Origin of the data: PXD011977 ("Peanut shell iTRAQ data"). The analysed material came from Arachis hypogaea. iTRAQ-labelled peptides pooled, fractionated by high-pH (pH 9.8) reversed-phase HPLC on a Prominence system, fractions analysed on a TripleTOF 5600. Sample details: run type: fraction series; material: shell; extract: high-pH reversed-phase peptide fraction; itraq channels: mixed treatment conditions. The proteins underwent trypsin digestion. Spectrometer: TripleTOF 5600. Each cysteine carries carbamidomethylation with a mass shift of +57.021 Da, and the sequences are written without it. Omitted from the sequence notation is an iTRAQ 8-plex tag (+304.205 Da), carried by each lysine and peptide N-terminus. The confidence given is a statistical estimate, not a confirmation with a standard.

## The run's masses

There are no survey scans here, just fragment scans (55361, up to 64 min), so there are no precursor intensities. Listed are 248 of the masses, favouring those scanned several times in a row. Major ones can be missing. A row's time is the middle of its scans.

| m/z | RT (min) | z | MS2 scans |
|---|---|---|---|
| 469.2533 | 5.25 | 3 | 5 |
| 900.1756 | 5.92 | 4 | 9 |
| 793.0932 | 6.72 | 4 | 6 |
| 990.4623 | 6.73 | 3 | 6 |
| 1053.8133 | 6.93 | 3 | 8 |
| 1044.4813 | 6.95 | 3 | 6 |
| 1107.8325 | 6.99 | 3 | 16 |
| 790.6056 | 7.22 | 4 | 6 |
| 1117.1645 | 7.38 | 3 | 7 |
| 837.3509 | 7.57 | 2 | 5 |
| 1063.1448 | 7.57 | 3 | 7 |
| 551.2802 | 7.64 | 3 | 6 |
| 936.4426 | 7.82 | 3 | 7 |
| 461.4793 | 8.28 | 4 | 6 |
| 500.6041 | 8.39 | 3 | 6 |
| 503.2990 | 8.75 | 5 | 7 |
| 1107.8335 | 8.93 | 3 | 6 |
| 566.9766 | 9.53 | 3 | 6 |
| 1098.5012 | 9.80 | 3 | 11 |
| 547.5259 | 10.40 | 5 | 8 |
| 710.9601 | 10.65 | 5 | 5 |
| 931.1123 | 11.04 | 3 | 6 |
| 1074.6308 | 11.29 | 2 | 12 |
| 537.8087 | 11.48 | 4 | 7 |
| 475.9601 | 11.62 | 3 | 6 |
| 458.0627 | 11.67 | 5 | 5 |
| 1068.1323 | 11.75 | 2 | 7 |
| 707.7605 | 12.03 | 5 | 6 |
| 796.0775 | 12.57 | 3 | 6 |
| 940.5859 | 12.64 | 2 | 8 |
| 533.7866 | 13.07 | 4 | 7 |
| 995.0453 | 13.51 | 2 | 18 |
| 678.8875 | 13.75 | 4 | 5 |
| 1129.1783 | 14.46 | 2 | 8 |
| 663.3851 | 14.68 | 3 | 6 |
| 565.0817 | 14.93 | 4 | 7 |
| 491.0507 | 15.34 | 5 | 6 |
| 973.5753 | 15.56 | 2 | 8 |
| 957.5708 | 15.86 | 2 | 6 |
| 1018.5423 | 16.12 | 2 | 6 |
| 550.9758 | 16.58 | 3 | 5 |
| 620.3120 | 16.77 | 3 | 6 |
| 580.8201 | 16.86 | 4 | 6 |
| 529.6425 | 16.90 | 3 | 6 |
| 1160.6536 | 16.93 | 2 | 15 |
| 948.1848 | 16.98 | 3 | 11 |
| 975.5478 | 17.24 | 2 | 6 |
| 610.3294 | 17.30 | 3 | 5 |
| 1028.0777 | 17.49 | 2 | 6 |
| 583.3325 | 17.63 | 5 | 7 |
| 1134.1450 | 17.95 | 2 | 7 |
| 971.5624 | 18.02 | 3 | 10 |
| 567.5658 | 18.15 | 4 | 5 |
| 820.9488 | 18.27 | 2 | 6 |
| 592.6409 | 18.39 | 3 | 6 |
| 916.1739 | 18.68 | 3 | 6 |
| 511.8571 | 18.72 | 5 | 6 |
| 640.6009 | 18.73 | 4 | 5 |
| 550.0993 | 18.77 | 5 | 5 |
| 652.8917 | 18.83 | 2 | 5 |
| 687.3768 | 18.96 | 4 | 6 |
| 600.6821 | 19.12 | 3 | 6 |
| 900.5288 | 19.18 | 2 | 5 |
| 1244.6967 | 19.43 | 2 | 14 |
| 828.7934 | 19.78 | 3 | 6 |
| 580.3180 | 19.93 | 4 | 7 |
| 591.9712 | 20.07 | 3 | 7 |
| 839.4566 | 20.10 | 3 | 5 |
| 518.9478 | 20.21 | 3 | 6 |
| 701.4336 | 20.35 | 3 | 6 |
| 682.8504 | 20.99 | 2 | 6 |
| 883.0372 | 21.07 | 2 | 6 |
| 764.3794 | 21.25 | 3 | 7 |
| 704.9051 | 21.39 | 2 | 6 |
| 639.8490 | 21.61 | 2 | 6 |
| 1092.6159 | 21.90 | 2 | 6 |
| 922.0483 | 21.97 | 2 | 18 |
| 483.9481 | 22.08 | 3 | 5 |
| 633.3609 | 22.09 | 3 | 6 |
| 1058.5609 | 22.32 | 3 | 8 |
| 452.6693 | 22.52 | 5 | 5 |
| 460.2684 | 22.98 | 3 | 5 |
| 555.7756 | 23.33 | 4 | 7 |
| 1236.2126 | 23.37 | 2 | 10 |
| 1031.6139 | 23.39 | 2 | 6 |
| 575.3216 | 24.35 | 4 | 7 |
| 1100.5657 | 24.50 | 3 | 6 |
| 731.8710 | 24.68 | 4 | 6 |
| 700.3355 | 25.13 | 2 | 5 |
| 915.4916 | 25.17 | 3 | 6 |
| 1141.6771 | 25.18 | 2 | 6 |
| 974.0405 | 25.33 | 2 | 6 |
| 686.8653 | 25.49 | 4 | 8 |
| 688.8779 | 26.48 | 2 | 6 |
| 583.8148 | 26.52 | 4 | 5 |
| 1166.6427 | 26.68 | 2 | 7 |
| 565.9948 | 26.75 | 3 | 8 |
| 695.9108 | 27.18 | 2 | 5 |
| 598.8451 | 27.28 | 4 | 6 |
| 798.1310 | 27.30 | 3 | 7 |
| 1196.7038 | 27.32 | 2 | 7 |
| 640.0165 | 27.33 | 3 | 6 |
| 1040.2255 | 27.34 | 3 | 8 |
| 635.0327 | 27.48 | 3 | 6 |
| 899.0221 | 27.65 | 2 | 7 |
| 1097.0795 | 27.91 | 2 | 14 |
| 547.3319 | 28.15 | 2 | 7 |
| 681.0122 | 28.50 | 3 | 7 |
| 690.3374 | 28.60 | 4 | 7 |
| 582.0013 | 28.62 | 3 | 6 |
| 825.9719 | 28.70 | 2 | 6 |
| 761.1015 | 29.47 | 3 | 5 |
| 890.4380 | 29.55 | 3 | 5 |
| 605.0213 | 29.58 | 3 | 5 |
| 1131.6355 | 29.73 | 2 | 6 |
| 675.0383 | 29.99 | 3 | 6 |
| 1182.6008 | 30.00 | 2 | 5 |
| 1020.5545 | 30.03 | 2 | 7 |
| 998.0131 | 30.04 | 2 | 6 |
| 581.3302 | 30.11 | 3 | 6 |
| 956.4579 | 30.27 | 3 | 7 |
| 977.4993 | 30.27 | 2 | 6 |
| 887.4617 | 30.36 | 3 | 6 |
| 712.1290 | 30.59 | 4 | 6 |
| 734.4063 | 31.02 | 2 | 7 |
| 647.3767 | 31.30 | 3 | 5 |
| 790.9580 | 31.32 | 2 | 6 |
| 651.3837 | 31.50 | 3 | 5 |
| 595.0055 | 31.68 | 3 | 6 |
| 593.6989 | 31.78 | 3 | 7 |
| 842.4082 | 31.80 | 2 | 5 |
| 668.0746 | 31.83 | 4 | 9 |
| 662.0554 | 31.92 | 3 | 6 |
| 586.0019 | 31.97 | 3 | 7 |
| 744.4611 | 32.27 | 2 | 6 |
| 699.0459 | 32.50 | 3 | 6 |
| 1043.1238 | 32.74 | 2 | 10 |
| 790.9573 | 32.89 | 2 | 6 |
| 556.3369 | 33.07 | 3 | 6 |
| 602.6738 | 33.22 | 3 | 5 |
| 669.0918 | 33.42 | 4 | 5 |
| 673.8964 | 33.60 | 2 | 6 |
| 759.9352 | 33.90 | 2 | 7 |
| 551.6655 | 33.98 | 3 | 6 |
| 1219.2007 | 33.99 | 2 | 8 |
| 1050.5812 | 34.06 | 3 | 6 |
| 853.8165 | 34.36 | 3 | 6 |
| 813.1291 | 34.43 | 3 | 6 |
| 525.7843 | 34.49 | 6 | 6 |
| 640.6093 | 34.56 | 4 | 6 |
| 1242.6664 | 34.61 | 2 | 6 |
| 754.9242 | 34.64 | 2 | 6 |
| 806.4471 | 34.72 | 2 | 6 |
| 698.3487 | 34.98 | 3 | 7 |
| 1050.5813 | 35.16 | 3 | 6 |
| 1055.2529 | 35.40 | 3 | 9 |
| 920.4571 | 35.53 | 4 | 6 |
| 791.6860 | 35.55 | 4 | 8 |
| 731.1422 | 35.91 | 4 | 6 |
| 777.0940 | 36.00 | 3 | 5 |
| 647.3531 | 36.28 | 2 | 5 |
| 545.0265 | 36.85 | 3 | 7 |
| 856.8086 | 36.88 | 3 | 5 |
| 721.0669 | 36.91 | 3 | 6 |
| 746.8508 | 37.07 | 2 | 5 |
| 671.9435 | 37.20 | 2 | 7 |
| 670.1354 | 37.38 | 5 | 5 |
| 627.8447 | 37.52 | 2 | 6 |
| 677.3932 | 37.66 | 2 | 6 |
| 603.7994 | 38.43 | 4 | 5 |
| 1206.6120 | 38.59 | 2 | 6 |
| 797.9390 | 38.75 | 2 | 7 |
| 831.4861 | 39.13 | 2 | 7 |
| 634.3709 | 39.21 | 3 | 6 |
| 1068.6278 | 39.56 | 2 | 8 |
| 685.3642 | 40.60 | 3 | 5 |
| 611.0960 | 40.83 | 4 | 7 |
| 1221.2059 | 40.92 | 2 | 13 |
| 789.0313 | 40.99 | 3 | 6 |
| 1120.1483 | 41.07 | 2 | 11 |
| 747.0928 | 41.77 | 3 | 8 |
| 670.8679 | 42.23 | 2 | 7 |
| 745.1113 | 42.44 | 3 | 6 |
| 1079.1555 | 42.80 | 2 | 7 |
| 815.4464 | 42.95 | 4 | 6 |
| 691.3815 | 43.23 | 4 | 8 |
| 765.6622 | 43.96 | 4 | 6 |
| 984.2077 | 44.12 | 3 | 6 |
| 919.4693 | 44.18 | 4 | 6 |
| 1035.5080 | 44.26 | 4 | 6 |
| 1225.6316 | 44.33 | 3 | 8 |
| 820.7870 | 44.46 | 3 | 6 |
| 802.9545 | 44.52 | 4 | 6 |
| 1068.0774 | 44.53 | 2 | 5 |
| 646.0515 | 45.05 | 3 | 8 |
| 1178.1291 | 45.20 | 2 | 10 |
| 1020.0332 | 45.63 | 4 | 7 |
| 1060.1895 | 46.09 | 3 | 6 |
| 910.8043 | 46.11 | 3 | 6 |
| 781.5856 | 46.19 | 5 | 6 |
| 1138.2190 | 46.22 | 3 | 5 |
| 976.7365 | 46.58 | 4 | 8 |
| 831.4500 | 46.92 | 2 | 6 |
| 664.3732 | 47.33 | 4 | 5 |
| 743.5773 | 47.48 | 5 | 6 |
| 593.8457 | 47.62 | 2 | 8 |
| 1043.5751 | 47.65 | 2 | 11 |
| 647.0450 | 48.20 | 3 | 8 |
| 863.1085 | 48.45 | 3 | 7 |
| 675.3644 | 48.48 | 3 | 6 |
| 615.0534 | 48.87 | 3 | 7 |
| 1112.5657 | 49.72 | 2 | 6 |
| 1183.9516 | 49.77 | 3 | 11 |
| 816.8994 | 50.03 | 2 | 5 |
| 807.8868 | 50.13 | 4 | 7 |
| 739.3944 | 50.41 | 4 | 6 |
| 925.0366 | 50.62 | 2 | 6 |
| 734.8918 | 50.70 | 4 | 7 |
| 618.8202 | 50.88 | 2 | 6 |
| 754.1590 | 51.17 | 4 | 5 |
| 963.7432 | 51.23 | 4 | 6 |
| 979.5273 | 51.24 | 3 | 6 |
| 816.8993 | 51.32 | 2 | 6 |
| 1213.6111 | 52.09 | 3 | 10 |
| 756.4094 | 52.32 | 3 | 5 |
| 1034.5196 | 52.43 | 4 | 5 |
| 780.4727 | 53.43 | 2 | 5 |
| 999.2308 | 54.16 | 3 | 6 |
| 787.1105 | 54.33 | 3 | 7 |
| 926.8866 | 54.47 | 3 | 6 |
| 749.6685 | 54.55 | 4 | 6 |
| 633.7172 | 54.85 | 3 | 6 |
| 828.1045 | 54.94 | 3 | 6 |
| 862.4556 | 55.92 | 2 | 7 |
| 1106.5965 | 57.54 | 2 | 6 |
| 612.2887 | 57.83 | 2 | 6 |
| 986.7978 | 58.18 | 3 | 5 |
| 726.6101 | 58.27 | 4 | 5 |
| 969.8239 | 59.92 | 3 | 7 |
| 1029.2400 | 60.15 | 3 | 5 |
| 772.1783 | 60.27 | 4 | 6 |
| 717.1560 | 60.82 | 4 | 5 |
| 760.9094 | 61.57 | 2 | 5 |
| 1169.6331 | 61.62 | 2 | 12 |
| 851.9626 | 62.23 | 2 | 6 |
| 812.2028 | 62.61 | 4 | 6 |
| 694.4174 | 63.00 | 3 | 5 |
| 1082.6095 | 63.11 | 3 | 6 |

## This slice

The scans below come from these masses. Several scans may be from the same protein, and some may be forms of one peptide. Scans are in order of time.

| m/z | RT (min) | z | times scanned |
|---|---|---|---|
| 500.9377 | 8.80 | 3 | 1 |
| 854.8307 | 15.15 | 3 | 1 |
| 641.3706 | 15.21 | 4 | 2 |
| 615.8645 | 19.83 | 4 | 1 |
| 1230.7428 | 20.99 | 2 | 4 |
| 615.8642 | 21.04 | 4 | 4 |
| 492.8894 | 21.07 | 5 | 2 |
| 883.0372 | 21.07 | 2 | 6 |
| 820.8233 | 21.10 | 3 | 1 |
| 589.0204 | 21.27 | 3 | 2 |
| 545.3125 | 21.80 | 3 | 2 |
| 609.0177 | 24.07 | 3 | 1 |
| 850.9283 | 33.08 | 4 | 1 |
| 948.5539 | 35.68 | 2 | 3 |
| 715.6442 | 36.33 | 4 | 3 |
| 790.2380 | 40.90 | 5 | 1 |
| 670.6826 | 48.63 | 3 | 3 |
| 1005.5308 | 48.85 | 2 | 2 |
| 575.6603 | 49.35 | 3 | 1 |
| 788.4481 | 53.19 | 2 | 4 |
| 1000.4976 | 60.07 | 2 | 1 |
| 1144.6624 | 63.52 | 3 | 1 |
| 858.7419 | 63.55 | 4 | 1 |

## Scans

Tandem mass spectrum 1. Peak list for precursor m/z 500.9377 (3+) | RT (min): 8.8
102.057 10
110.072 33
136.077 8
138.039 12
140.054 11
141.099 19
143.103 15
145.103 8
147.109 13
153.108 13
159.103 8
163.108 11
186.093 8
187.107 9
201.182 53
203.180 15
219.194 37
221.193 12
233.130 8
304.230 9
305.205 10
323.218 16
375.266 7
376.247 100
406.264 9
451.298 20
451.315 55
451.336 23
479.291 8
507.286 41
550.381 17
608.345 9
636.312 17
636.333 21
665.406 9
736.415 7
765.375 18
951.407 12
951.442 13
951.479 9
Leading candidate: AMEEADVK (very strong, 99%)
Protein: Large ribosomal subunit protein eL14 domain-containing protein (Ahy_B06g080168, A0A444YH83)
Annotation:
b1 376.25
y1 451.32
a2 479.29
b2 507.29
y2 550.38
a3 608.35
b3 636.33
y3 665.41
b4 765.38
b6 951.44

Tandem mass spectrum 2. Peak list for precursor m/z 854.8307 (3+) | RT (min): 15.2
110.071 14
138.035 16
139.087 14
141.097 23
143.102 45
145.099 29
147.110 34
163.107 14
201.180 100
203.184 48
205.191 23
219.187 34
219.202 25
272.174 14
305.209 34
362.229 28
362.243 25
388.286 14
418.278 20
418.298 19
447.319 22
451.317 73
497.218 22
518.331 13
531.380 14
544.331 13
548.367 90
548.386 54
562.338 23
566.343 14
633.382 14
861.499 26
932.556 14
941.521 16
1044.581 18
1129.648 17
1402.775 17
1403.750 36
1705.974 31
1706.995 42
Leading candidate: GISALDAPGKPFHDPK (strong, 90%)
Protein: Uncharacterized protein (Ahy_A01g004804, A0A445EXA4)
Annotation:
imm H 110.07
whole tag 305.21
b1 362.23
a2 447.32
y1 451.32
b3-H2O 544.33
y2 548.37
b3 562.34
b4 633.38
b6 861.50
b13-H2O 2+ 941.52
y6 1044.58

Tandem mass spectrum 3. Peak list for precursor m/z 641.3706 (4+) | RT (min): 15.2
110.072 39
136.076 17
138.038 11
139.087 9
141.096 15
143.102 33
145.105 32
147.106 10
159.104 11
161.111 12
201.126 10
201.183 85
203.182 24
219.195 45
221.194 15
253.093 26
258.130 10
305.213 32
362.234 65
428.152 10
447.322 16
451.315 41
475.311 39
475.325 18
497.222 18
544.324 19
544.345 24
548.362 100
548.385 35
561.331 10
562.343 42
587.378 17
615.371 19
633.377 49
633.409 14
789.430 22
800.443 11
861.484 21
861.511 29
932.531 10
Same neutral mass as scan 2, in a different charge state and at about the same time. Shared peaks include that scan's b1, b3, b4, b6, y1 and y2.
Leading candidate: GISALDAPGKPFHDPK (very strong, 99%)
Protein: Uncharacterized protein (Ahy_A01g004804, A0A445EXA4)
Annotation:
imm H 110.07
HD internal 253.09
whole tag 305.21
b1 362.23
a2 447.32
y1 451.32
b2 475.33
y9 3+ 544.32
b3-H2O 544.35
y2 548.36
b3 562.34
PGK internal 587.38
b4-H2O 615.37
b4 633.38
y4 800.44
b6 861.51
b7 932.53

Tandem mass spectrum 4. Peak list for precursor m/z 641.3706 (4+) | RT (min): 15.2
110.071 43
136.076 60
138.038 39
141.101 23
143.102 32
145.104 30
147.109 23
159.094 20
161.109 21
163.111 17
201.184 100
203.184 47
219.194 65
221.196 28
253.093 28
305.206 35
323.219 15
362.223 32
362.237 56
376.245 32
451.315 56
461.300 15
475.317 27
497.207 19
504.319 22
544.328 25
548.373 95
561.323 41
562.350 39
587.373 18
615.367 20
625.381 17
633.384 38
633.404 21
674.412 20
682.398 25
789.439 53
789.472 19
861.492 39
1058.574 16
The same precursor as scan 3 and at about the same time. The peaks in common include that scan's b1, b2, b3, b4, b6, y1, y2 and y9 3+.
Leading candidate: GISALDAPGKPFHDPK (very strong, 99%)
Protein: Uncharacterized protein (Ahy_A01g004804, A0A445EXA4)
Annotation:
imm H 110.07
b1 362.24
y1 451.32
b2 475.32
y9 3+ 544.33
y2 548.37
b3 562.35
b4-H2O 615.37
b4 633.38
b6 861.49

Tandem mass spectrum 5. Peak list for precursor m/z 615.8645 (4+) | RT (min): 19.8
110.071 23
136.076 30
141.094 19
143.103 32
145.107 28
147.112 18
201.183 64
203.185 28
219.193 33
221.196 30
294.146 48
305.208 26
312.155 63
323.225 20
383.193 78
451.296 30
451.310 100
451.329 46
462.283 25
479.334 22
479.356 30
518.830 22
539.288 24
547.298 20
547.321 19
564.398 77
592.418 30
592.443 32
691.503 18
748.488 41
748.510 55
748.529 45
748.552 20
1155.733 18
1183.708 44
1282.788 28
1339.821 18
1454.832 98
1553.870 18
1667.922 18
Leading candidate: KGELFVGDVNTQLK (very strong, 99%)
Protein: Mitochondrial outer membrane protein porin (Ahy_B04g073346, A0A444ZQB7)
Annotation:
whole tag 305.21
y1 451.31
b3 2+ 462.28
b4 2+ 518.83
y2 564.40
b5 1183.71
b6 1282.79
b7 1339.82
b8 1454.83
b10 1667.92

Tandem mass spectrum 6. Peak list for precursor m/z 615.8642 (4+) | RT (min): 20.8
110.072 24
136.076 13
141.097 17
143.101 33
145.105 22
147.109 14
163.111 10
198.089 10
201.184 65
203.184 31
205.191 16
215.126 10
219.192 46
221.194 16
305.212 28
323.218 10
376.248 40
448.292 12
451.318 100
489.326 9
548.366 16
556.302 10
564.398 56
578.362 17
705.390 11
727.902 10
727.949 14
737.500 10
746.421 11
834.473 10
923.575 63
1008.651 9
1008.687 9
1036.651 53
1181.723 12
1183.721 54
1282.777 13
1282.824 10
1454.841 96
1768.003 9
Same precursor as scan 5. Shared peaks include scan 5's b5, b6, b8, y1 and y2.
Leading candidate: KGELFVGDVNTQLK (very strong, 99%)
Protein: Mitochondrial outer membrane protein porin (Ahy_B04g073346, A0A444ZQB7)
Annotation:
whole tag 305.21
y1 451.32
y2 564.40
b1 737.50
b10 2+ 834.47
b3 923.58
b4 1036.65
b5 1183.72
b6 1282.78
b8 1454.84

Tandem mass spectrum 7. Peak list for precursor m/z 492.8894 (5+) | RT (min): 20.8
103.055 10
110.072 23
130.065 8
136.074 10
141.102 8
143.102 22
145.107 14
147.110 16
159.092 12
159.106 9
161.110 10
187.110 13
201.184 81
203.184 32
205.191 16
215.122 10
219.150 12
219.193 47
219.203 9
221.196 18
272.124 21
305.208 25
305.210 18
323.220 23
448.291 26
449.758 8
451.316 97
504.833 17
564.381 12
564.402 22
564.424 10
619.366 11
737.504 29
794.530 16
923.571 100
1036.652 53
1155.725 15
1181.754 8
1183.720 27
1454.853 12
Same neutral mass as scan 6, at another charge and at about the same time. Shared peaks include scan 6's b1, b3, b4, b5, b8, y1 and y2.
Leading candidate: KGELFVGDVNTQLK (very strong, 99%)
Protein: Mitochondrial outer membrane protein porin (Ahy_B04g073346, A0A444ZQB7)
Annotation:
VGD internal 272.12
whole tag 305.21
y1 451.32
y2 564.40
b1 737.50
b2 794.53
b3 923.57
b4 1036.65
a5 1155.73
b5 1183.72
b8 1454.85

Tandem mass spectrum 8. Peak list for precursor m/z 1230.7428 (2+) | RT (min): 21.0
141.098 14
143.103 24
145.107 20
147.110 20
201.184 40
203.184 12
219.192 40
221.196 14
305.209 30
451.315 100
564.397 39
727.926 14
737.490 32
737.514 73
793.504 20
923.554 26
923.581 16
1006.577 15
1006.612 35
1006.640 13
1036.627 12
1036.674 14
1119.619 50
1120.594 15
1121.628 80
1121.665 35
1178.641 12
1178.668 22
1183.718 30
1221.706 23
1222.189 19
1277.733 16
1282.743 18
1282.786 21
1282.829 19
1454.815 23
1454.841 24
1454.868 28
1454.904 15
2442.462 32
Same neutral mass as scan 5, at another charge. Recurring here: that scan's b5, b6, b8, y1 and y2.
Leading candidate: KGELFVGDVNTQLK (very strong, 99%)
Protein: Mitochondrial outer membrane protein porin (Ahy_B04g073346, A0A444ZQB7)
Annotation:
whole tag 305.21
y1 451.32
y2 564.40
b8 2+ 727.93
b1 737.51
y4 793.50
b3 923.58
y6 1006.61
b4 1036.67
y7 1121.67
y8 1178.67
b5 1183.72
prec-H2O 2+ 1221.71
y9 1277.73
b6 1282.79
b8 1454.84

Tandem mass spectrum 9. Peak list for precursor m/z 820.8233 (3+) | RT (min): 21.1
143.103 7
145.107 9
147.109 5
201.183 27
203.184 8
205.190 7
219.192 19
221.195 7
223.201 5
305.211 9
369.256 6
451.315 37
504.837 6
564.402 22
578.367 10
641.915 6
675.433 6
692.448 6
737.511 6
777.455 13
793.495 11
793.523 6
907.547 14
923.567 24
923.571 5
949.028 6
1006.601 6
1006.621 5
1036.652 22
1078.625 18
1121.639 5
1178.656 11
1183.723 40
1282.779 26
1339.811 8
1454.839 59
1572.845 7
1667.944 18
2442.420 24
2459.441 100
The same neutral mass as scan 5, at another charge. The peaks in common include scan 5's b5, b6, b7, b8, b10, y1 and y2.
Leading candidate: KGELFVGDVNTQLK (very strong, 99%)
Protein: Mitochondrial outer membrane protein porin (Ahy_B04g073346, A0A444ZQB7)
Annotation:
whole tag 305.21
b1 2+ 369.26
y1 451.32
y2 564.40
y3-NH3 675.43
y3 692.45
b1 737.51
b9 2+ 777.46
y4 793.50
y5 907.55
b3 923.57
b12 2+ 949.03
y6 1006.62
b4 1036.65
y7 1121.64
y8 1178.66
b5 1183.72
b6 1282.78
b7 1339.81
b8 1454.84
b10 1667.94

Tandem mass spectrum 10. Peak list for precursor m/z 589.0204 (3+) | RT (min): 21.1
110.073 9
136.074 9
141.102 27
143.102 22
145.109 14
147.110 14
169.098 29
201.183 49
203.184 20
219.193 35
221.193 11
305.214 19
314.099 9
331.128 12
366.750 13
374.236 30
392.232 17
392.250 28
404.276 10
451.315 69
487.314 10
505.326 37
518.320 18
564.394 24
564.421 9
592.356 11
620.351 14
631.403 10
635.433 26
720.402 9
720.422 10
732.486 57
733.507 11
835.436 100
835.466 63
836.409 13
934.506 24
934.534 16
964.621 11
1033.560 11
Leading candidate: SLSQDVVPALK (very strong, 99%)
Protein: Lipoxygenase (Ahy_A09g046047, A0A445BNU6)
Annotation:
y4 2+ 366.75
y1 451.32
b2-H2O 487.31
b2 505.33
y2 564.39
b3 592.36
y3 635.43
b4 720.42
y4 732.49
b5 835.44
b6 934.51
b7 1033.56

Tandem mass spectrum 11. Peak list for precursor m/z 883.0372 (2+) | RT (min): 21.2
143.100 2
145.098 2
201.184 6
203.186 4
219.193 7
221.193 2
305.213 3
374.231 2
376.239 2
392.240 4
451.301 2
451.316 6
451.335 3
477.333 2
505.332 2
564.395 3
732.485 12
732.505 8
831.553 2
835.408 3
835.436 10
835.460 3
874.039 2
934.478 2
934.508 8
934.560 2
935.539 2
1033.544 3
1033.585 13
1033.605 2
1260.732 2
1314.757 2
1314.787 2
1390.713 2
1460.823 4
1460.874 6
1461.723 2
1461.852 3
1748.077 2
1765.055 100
Same neutral mass as scan 10, in a different charge state and at about the same time. The peaks in common include scan 10's b2, b5, b6, y1, y2 and y4.
Leading candidate: SLSQDVVPALK (very strong, 99%)
Protein: Lipoxygenase (Ahy_A09g046047, A0A445BNU6)
Annotation:
b1 392.24
y1 451.32
a2 477.33
b2 505.33
y2 564.40
y4 732.49
y5 831.55
b5 835.44
prec-H2O 2+ 874.04
b6 934.51
b7 1033.59
y9 1260.73
b10 1314.76
prec 1765.06

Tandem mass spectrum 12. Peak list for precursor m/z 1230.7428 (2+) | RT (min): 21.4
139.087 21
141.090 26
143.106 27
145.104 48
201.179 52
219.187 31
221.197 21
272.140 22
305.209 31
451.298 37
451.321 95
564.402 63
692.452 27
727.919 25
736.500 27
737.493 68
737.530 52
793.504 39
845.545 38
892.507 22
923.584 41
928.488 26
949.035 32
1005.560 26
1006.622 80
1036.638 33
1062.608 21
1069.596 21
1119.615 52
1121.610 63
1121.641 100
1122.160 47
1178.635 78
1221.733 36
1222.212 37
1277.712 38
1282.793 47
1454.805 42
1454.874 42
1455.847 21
The same precursor as scan 8 and at about the same time. Recurring here: that scan's b6, b8 2+, y1, y2, y4, y6, y7 and y9.
Leading candidate: KGELFVGDVNTQLK (very strong, 99%)
Protein: Mitochondrial outer membrane protein porin (Ahy_B04g073346, A0A444ZQB7)
Annotation:
whole tag 305.21
y1 451.32
y2 564.40
y3 692.45
b8 2+ 727.92
y4 793.50
b3 923.58
b12 2+ 949.04
b13 2+ 1005.56
y6 1006.62
y7 1121.64
prec-H2O 2+ 1221.73
prec-NH3 2+ 1222.21
y9 1277.71
b6 1282.79
b8 1454.87

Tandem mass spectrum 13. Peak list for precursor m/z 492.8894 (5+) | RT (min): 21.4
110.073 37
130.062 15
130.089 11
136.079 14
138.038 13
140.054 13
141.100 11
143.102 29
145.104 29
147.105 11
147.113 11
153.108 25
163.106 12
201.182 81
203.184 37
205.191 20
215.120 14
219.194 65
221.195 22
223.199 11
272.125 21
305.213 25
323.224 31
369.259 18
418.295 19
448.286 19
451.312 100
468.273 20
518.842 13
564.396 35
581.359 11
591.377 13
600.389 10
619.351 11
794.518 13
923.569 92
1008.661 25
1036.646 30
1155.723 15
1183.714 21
Same precursor as scan 7. Shared peaks include scan 7's b2, b3, b4, b5, y1 and y2.
Leading candidate: KGELFVGDVNTQLK (strong, 90%)
Protein: Mitochondrial outer membrane protein porin (Ahy_B04g073346, A0A444ZQB7)
Annotation:
b1 2+ 369.26
y1 451.31
y2 564.40
b2 794.52
b3 923.57
a4 1008.66
b4 1036.65
a5 1155.72
b5 1183.71

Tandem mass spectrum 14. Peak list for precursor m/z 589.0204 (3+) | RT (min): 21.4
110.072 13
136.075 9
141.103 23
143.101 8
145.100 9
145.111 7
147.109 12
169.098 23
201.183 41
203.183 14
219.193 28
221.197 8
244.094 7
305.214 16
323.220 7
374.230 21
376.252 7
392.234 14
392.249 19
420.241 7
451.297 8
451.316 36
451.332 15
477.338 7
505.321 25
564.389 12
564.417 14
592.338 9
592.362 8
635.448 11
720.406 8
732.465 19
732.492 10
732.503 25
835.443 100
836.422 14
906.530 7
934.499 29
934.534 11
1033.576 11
Same precursor as scan 10 and at about the same time. The peaks in common include that scan's b3, b4, b5, b6, b7, y1, y3 and y4.
Leading candidate: SLSQDVVPALK (very strong, 99%)
Protein: Lipoxygenase (Ahy_A09g046047, A0A445BNU6)
Annotation:
b1 392.25
y1 451.32
a2 477.34
b2 505.32
b3 592.36
y3 635.45
b4 720.41
y4 732.49
b5 835.44
b6 934.50
b7 1033.58

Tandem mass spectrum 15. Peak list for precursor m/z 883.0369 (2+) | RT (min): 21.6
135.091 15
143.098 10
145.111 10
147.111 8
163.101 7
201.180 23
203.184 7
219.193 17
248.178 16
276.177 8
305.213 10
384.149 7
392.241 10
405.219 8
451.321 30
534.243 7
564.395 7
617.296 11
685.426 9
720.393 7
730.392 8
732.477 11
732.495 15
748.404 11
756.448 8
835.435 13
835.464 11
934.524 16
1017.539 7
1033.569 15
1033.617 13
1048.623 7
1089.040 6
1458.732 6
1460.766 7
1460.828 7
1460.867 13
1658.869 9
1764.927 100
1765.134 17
Same precursor as scan 11 and at about the same time. The peaks in common include that scan's b1, b5, b6, b7, y1, y2 and y4.
Leading candidate: SLSQDVVPALK (very strong, 99%)
Protein: Lipoxygenase (Ahy_A09g046047, A0A445BNU6)
Annotation:
b1 392.24
y1 451.32
y2 564.40
y4 732.50
b5 835.44
b6 934.52
b7 1033.57

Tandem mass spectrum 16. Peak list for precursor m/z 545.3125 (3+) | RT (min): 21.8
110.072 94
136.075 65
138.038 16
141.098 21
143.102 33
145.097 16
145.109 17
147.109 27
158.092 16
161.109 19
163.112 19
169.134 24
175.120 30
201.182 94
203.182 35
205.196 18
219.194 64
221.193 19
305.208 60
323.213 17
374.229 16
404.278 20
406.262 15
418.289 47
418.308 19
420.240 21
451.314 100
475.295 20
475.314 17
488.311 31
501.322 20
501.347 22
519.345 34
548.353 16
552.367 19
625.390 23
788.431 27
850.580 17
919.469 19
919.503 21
Leading candidate: LTPVMYHTLVR (very strong, 99%)
Protein: Pentacotripeptide-repeat region of PRORP domain-containing protein (Ahy_B05g076228, A0A444Z2T1)
Annotation:
imm H 110.07
imm Y 136.08
y1-NH3 158.09
y1 175.12
whole tag 305.21
b1 418.29
y4 488.31
b2-H2O 501.32
b2 519.35
y6 788.43
y7 919.47

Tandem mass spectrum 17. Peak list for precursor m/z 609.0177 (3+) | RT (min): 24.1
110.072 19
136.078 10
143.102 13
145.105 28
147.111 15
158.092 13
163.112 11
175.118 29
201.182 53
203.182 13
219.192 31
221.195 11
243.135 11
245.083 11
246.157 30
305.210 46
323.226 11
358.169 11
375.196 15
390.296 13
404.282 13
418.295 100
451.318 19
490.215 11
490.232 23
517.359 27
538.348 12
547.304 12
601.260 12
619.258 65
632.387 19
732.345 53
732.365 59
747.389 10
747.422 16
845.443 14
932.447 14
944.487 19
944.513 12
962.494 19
Leading candidate: unknown

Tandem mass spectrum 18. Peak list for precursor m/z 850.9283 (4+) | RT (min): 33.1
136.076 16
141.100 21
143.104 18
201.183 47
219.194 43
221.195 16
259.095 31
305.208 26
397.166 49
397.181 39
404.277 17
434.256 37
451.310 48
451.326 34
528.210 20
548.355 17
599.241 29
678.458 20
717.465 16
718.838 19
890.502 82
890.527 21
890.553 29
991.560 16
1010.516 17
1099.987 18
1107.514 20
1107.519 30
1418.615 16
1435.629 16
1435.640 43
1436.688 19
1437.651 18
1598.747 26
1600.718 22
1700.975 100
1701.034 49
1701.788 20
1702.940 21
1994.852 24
Leading candidate: EHMGFSNVNDYPPSDMAVLTPDNLK selected as M+1 (moderate, 80%); or EHMGFSNVN(+0.98)DYPPSDMAVLTPDNLK (very weak, 10%)
Protein: PITH domain-containing protein (DS421_19g655410, A0A6B9V7N0)
Annotation for the first candidate:
imm Y 136.08
b1 434.26
y1 451.33
PPSDM internal 528.21
y3 678.46
y5 890.53
y6 991.56
b7 1107.52
b10-NH3 1418.62
b10 1435.64
b11 1598.75
b15 1994.85

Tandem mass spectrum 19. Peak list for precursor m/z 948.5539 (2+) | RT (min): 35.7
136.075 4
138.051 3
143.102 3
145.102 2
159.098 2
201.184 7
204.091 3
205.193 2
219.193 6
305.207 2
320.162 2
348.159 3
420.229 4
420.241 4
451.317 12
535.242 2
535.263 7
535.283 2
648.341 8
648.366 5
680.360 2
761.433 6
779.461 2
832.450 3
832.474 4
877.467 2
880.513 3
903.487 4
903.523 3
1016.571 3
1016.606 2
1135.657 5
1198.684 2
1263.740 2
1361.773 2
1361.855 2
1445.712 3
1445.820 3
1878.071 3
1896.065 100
Leading candidate: DDLIAALTVNDK (very strong, 99%)
Protein: Mitochondrial outer membrane protein porin (Ahy_B04g073346, A0A444ZQB7)
Annotation:
b1 420.24
y1 451.32
b2 535.26
b3 648.34
b4 761.43
y4 779.46
b5 832.47
y5 880.51
b6 903.52
b7 1016.61
y8 1135.66
b9-H2O 1198.68
y10 1361.86

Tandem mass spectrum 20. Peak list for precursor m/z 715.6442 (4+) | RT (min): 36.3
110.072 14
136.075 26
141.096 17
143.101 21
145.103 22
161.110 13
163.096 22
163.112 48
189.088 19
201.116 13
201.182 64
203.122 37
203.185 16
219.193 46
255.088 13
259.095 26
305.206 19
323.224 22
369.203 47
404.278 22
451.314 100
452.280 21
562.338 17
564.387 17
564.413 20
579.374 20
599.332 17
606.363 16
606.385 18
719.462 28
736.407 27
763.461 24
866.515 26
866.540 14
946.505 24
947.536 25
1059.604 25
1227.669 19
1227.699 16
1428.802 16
Leading candidate: SLTIFIEDNQTGSEITQVQK (strong, 90%)
Protein: PITH domain-containing protein (DS421_19g655410, A0A6B9V7N0)
Annotation:
y1 451.31
y2 579.37
b3 606.39
b4 719.46
b5 866.54

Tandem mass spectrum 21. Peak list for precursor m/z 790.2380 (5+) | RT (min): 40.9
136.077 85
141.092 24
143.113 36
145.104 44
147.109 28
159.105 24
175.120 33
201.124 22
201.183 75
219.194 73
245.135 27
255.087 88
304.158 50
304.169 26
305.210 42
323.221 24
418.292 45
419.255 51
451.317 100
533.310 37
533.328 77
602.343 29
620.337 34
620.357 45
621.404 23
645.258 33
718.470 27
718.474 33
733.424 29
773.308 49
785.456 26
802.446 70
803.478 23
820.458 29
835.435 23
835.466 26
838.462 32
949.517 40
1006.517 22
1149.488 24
Leading candidate: NVTTDIKVDTDSNLFTTITVDEPTPGLK (weak, 60%); or another sequence or form (weak, 40%)
Protein: Mitochondrial outer membrane protein porin (Ahy_B04g073346, A0A444ZQB7), if the peptide is right
Annotation:
whole tag 305.21
b1 419.26
y1 451.32
b3-NH3 602.34
y4 718.47
b12 2+ 949.52

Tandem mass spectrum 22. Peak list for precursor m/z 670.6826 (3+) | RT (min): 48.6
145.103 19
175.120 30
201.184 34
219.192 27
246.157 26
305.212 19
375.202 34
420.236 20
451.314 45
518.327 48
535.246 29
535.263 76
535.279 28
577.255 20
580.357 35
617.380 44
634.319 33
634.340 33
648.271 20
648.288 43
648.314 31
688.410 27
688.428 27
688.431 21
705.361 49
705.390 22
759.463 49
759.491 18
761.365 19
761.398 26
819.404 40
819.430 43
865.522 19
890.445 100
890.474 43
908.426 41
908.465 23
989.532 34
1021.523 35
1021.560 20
Leading candidate: DDVANAVLFLASDEAR (very strong, 99%)
Protein: Protein TIC 20 (Ahy_B10g106298, A0A444XAE6)
Annotation:
y1 175.12
y2 246.16
whole tag 305.21
y3 375.20
b1 420.24
b2 535.26
y5 577.26
b3 634.34
y6 648.29
b4 705.36
y7 761.37
b5 819.40
b6 890.45
y8 908.47
b7 989.53
y9 1021.52

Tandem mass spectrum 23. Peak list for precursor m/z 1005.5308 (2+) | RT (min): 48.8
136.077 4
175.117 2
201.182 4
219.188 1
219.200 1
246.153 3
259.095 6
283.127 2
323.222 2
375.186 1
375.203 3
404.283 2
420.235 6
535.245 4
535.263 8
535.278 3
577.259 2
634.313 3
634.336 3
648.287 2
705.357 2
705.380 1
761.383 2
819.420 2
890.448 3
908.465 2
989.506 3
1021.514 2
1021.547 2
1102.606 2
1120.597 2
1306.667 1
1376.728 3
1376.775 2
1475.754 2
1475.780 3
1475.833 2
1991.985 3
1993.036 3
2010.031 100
The same neutral mass as scan 22, in a different charge state and at about the same time. The peaks in common include scan 22's b6, y1, y2, y3, y5, y6, y7 and y8.
Leading candidate: DDVANAVLFLASDEAR (very strong, 99%)
Protein: Protein TIC 20 (Ahy_B10g106298, A0A444XAE6)
Annotation:
y1 175.12
y2 246.15
y3 375.20
b1 420.24
b2 535.26
y5 577.26
b3 634.34
y6 648.29
b4 705.38
y7 761.38
b5 819.42
b6 890.45
y8 908.47
b7 989.51
y9 1021.55
b8 1102.61
y10 1120.60
y13 1376.73
y14 1475.78

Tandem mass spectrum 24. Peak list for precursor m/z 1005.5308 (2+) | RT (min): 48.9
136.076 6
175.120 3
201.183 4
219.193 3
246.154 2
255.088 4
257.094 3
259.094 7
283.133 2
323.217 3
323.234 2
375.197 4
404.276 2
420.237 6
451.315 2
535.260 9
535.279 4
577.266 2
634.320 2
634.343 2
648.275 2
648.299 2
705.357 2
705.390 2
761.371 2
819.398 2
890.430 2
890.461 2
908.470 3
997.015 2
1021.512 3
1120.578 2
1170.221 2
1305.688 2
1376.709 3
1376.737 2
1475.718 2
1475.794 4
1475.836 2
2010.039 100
Same precursor as scan 23 and at about the same time. The peaks in common include scan 23's y2, y3, y5, y6, y7, y10, y13 and y14.
Leading candidate: DDVANAVLFLASDEAR (very strong, 99%)
Protein: Protein TIC 20 (Ahy_B10g106298, A0A444XAE6)
Annotation:
y1 175.12
y2 246.15
y3 375.20
b1 420.24
b2 535.26
y5 577.27
b3 634.34
y6 648.30
y7 761.37
y8-H2O 890.43
b6 890.46
prec-NH3 2+ 997.02
y9 1021.51
y10 1120.58
y12 1305.69
y13 1376.71
y14 1475.79
prec 2010.04

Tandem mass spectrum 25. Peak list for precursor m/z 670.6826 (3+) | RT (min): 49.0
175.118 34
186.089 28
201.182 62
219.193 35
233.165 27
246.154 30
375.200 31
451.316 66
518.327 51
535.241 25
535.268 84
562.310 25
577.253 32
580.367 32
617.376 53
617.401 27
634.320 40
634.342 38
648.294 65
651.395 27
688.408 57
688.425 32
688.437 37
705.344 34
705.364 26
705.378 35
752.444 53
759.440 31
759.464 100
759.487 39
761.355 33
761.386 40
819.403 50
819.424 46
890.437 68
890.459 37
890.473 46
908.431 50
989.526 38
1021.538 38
The same precursor as scan 22 and at about the same time. Shared peaks include scan 22's b6, b7, y1, y2, y3, y5, y6 and y9.
Leading candidate: DDVANAVLFLASDEAR (very strong, 99%)
Protein: Protein TIC 20 (Ahy_B10g106298, A0A444XAE6)
Annotation:
y1 175.12
y2 246.15
y3 375.20
b2 535.27
y5 577.25
b3 634.34
y6 648.29
b4 705.38
y7 761.39
b5 819.42
y8-H2O 890.44
b6 890.46
y8 908.43
b7 989.53
y9 1021.54

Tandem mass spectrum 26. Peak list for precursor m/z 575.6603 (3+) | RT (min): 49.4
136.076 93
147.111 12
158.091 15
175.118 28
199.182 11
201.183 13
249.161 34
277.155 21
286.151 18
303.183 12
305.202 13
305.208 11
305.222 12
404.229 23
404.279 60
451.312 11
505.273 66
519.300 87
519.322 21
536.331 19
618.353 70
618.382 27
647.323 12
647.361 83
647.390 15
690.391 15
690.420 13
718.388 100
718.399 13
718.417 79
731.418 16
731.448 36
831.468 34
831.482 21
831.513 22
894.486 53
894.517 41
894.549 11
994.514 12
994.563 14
Leading candidate: VN(+0.98)QAIYLLTTGAR (very strong, 98%)
Protein: Small ribosomal subunit protein uS7 domain-containing protein (Ahy_A02g004975, A0A445E5B5)
Annotation:
imm Y 136.08
y1-NH3 158.09
y1 175.12
IY-CO internal 249.16
IY internal 277.16
y3-NH3 286.15
y3 303.18
y4 404.23
b1 404.28
y5 505.27
b2 519.30
y6 618.35
b3 647.36
b4 718.40
y7 731.45
b5 831.48
y8 894.52
b6 994.56

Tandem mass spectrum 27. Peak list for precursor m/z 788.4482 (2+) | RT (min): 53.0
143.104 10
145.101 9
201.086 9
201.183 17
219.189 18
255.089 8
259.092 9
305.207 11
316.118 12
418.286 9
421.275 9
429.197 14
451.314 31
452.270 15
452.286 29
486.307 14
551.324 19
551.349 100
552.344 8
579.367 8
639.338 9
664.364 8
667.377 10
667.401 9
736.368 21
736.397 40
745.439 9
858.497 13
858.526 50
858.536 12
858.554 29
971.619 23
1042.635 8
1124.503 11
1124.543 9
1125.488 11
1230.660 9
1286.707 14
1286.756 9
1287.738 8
Leading candidate: FVPPIIAEDIAS (strong, 90%)
Protein: Glutamyl-tRNA(Gln) amidotransferase subunit A, chloroplastic/mitochondrial (GATA, A0A445EUX0)
Annotation:
IAED internal 429.20
b1 452.29
b2 551.35
b5 858.54
b6 971.62
b9 1286.71

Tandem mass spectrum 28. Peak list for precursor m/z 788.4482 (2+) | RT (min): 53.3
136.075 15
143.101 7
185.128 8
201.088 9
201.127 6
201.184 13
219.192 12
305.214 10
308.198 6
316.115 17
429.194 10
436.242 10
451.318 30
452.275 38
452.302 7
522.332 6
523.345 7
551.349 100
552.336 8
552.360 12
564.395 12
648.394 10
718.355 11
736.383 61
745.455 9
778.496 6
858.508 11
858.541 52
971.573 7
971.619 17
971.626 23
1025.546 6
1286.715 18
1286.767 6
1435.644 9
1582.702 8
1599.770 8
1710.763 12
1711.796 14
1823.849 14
Same precursor as scan 27 and at about the same time. Shared peaks include that scan's b1, b2, b5, b6 and b9.
Leading candidate: FVPPIIAEDIAS (very strong, 99%)
Protein: Glutamyl-tRNA(Gln) amidotransferase subunit A, chloroplastic/mitochondrial (GATA, A0A445EUX0)
Annotation:
IA internal 185.13
AE internal 201.09
PPI internal 308.20
AED internal 316.12
IAED internal 429.19
b1 452.28
a2 523.35
b2 551.35
b3 648.39
y7 718.36
b4 745.46
b5 858.54
b6 971.63
y10 1025.55
b9 1286.72

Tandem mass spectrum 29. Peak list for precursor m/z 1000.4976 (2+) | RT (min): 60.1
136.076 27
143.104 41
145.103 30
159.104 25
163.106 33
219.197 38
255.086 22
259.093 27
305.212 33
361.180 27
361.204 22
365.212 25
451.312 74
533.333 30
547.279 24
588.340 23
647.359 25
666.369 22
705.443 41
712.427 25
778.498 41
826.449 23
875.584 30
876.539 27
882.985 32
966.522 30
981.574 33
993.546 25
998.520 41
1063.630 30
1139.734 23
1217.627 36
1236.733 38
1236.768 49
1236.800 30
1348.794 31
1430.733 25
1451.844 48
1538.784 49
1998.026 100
Leading candidate: no peptide assigned

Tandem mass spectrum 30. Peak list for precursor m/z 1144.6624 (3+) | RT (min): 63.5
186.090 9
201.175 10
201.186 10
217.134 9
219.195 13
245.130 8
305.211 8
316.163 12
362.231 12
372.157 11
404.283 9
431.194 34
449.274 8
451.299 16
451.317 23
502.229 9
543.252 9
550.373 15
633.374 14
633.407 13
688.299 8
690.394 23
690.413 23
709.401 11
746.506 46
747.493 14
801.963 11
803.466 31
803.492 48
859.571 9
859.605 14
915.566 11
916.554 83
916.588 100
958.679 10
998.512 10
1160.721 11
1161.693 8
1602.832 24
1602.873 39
Leading candidate: GSLAGLLPFADANAVVLDMANEVLPVVK (strong, 90%)
Protein: Uncharacterized protein (Ahy_A01g004804, A0A445EXA4)
Annotation:
AN internal 186.09
PF-CO internal 217.13
PF internal 245.13
b1 362.23
ADAN internal 372.16
PFAD internal 431.19
b2 449.27
y1 451.32
PFADA internal 502.23
b5 690.41
y4 746.51
b6 803.49
y5 859.61
b7 916.59
y6 958.68
b9 1160.72
b14 1602.87

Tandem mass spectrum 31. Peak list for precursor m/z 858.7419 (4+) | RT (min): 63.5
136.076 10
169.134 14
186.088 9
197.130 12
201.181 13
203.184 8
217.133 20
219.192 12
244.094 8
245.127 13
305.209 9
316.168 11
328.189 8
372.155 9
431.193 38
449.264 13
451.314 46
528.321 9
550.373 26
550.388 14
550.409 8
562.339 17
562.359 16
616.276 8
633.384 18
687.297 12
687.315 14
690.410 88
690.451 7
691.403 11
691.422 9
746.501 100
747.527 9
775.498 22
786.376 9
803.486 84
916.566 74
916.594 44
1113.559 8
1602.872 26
The same neutral mass as scan 30, in a different charge state and at about the same time. The peaks in common include that scan's b2, b5, b6, b14, y1 and y4.
Leading candidate: GSLAGLLPFADANAVVLDMANEVLPVVK (strong, 90%)
Protein: Uncharacterized protein (Ahy_A01g004804, A0A445EXA4)
Annotation:
AN internal 186.09
PF-CO internal 217.13
NE internal 244.09
PF internal 245.13
whole tag 305.21
PFAD internal 431.19
b2 449.26
y1 451.31
y2 550.39
b3 562.36
b4 633.38
b5 690.41
y4 746.50
a6 775.50
b6 803.49
b7 916.57
b14 1602.87

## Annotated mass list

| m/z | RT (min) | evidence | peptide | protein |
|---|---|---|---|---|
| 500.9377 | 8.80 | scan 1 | AMEEADVK | Large ribosomal subunit protein eL14 domain-containing protein (A0A444YH83) |
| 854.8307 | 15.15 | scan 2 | GISALDAPGKPFHDPK | Uncharacterized protein (A0A445EXA4) |
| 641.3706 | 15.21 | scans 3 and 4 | GISALDAPGKPFHDPK | Uncharacterized protein (A0A445EXA4) |
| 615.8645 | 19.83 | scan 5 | KGELFVGDVNTQLK | Mitochondrial outer membrane protein porin (A0A444ZQB7) |
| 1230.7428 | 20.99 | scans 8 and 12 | KGELFVGDVNTQLK | Mitochondrial outer membrane protein porin (A0A444ZQB7) |
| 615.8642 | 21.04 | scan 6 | KGELFVGDVNTQLK | Mitochondrial outer membrane protein porin (A0A444ZQB7) |
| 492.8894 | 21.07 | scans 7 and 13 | KGELFVGDVNTQLK | Mitochondrial outer membrane protein porin (A0A444ZQB7) |
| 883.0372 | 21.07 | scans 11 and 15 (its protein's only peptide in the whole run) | SLSQDVVPALK | Lipoxygenase (A0A445BNU6) (rests on one peptide) |
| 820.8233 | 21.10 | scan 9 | KGELFVGDVNTQLK | Mitochondrial outer membrane protein porin (A0A444ZQB7) |
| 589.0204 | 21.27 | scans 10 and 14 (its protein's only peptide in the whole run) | SLSQDVVPALK | Lipoxygenase (A0A445BNU6) (rests on one peptide) |
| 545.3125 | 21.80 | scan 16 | LTPVMYHTLVR | Pentacotripeptide-repeat region of PRORP domain-containing protein (A0A444Z2T1) |
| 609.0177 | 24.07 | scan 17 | no label | - |
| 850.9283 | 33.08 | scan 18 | EHMGFSNVNDYPPSDMAVLTPDNLK selected as M+1 (uncertain) | PITH domain-containing protein (A0A6B9V7N0) |
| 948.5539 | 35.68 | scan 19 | DDLIAALTVNDK | Mitochondrial outer membrane protein porin (A0A444ZQB7) |
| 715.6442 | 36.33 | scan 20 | SLTIFIEDNQTGSEITQVQK | PITH domain-containing protein (A0A6B9V7N0) |
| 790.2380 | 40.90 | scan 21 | NVTTDIKVDTDSNLFTTITVDEPTPGLK (uncertain) | Mitochondrial outer membrane protein porin (A0A444ZQB7), if the peptide is right |
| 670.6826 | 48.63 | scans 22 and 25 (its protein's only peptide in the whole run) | DDVANAVLFLASDEAR | Protein TIC 20 (A0A444XAE6) (rests on one peptide) |
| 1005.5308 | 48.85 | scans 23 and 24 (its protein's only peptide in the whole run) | DDVANAVLFLASDEAR | Protein TIC 20 (A0A444XAE6) (rests on one peptide) |
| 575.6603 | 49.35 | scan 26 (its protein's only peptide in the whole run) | VN(+0.98)QAIYLLTTGAR | Small ribosomal subunit protein uS7 domain-containing protein (A0A445E5B5) (rests on one peptide) |
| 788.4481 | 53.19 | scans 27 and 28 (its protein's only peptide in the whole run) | FVPPIIAEDIAS | GATA (rests on one peptide) |
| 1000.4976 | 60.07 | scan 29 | no label | - |
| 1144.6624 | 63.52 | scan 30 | GSLAGLLPFADANAVVLDMANEVLPVVK | Uncharacterized protein (A0A445EXA4) |
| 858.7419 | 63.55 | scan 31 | GSLAGLLPFADANAVVLDMANEVLPVVK | Uncharacterized protein (A0A445EXA4) |

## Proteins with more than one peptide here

- Scans 2, 3, 4, 30 and 31: 2 peptides of Uncharacterized protein (Ahy_A01g004804, A0A445EXA4). These scans cover residues 459-474 and 626-653 of its 873 residues.
- Scans 5, 6, 7, 8, 9, 12, 13 and 19: 2 peptides of Mitochondrial outer membrane protein porin (Ahy_B04g073346, A0A444ZQB7). These scans cover residues 48-61 and 167-178 of its 366 residues. Scan 21 may belong here too.
- Scans 18 and 20: 2 peptides of PITH domain-containing protein (DS421_19g655410, A0A6B9V7N0). These scans cover residues 95-119 and 135-154 of its 176 residues.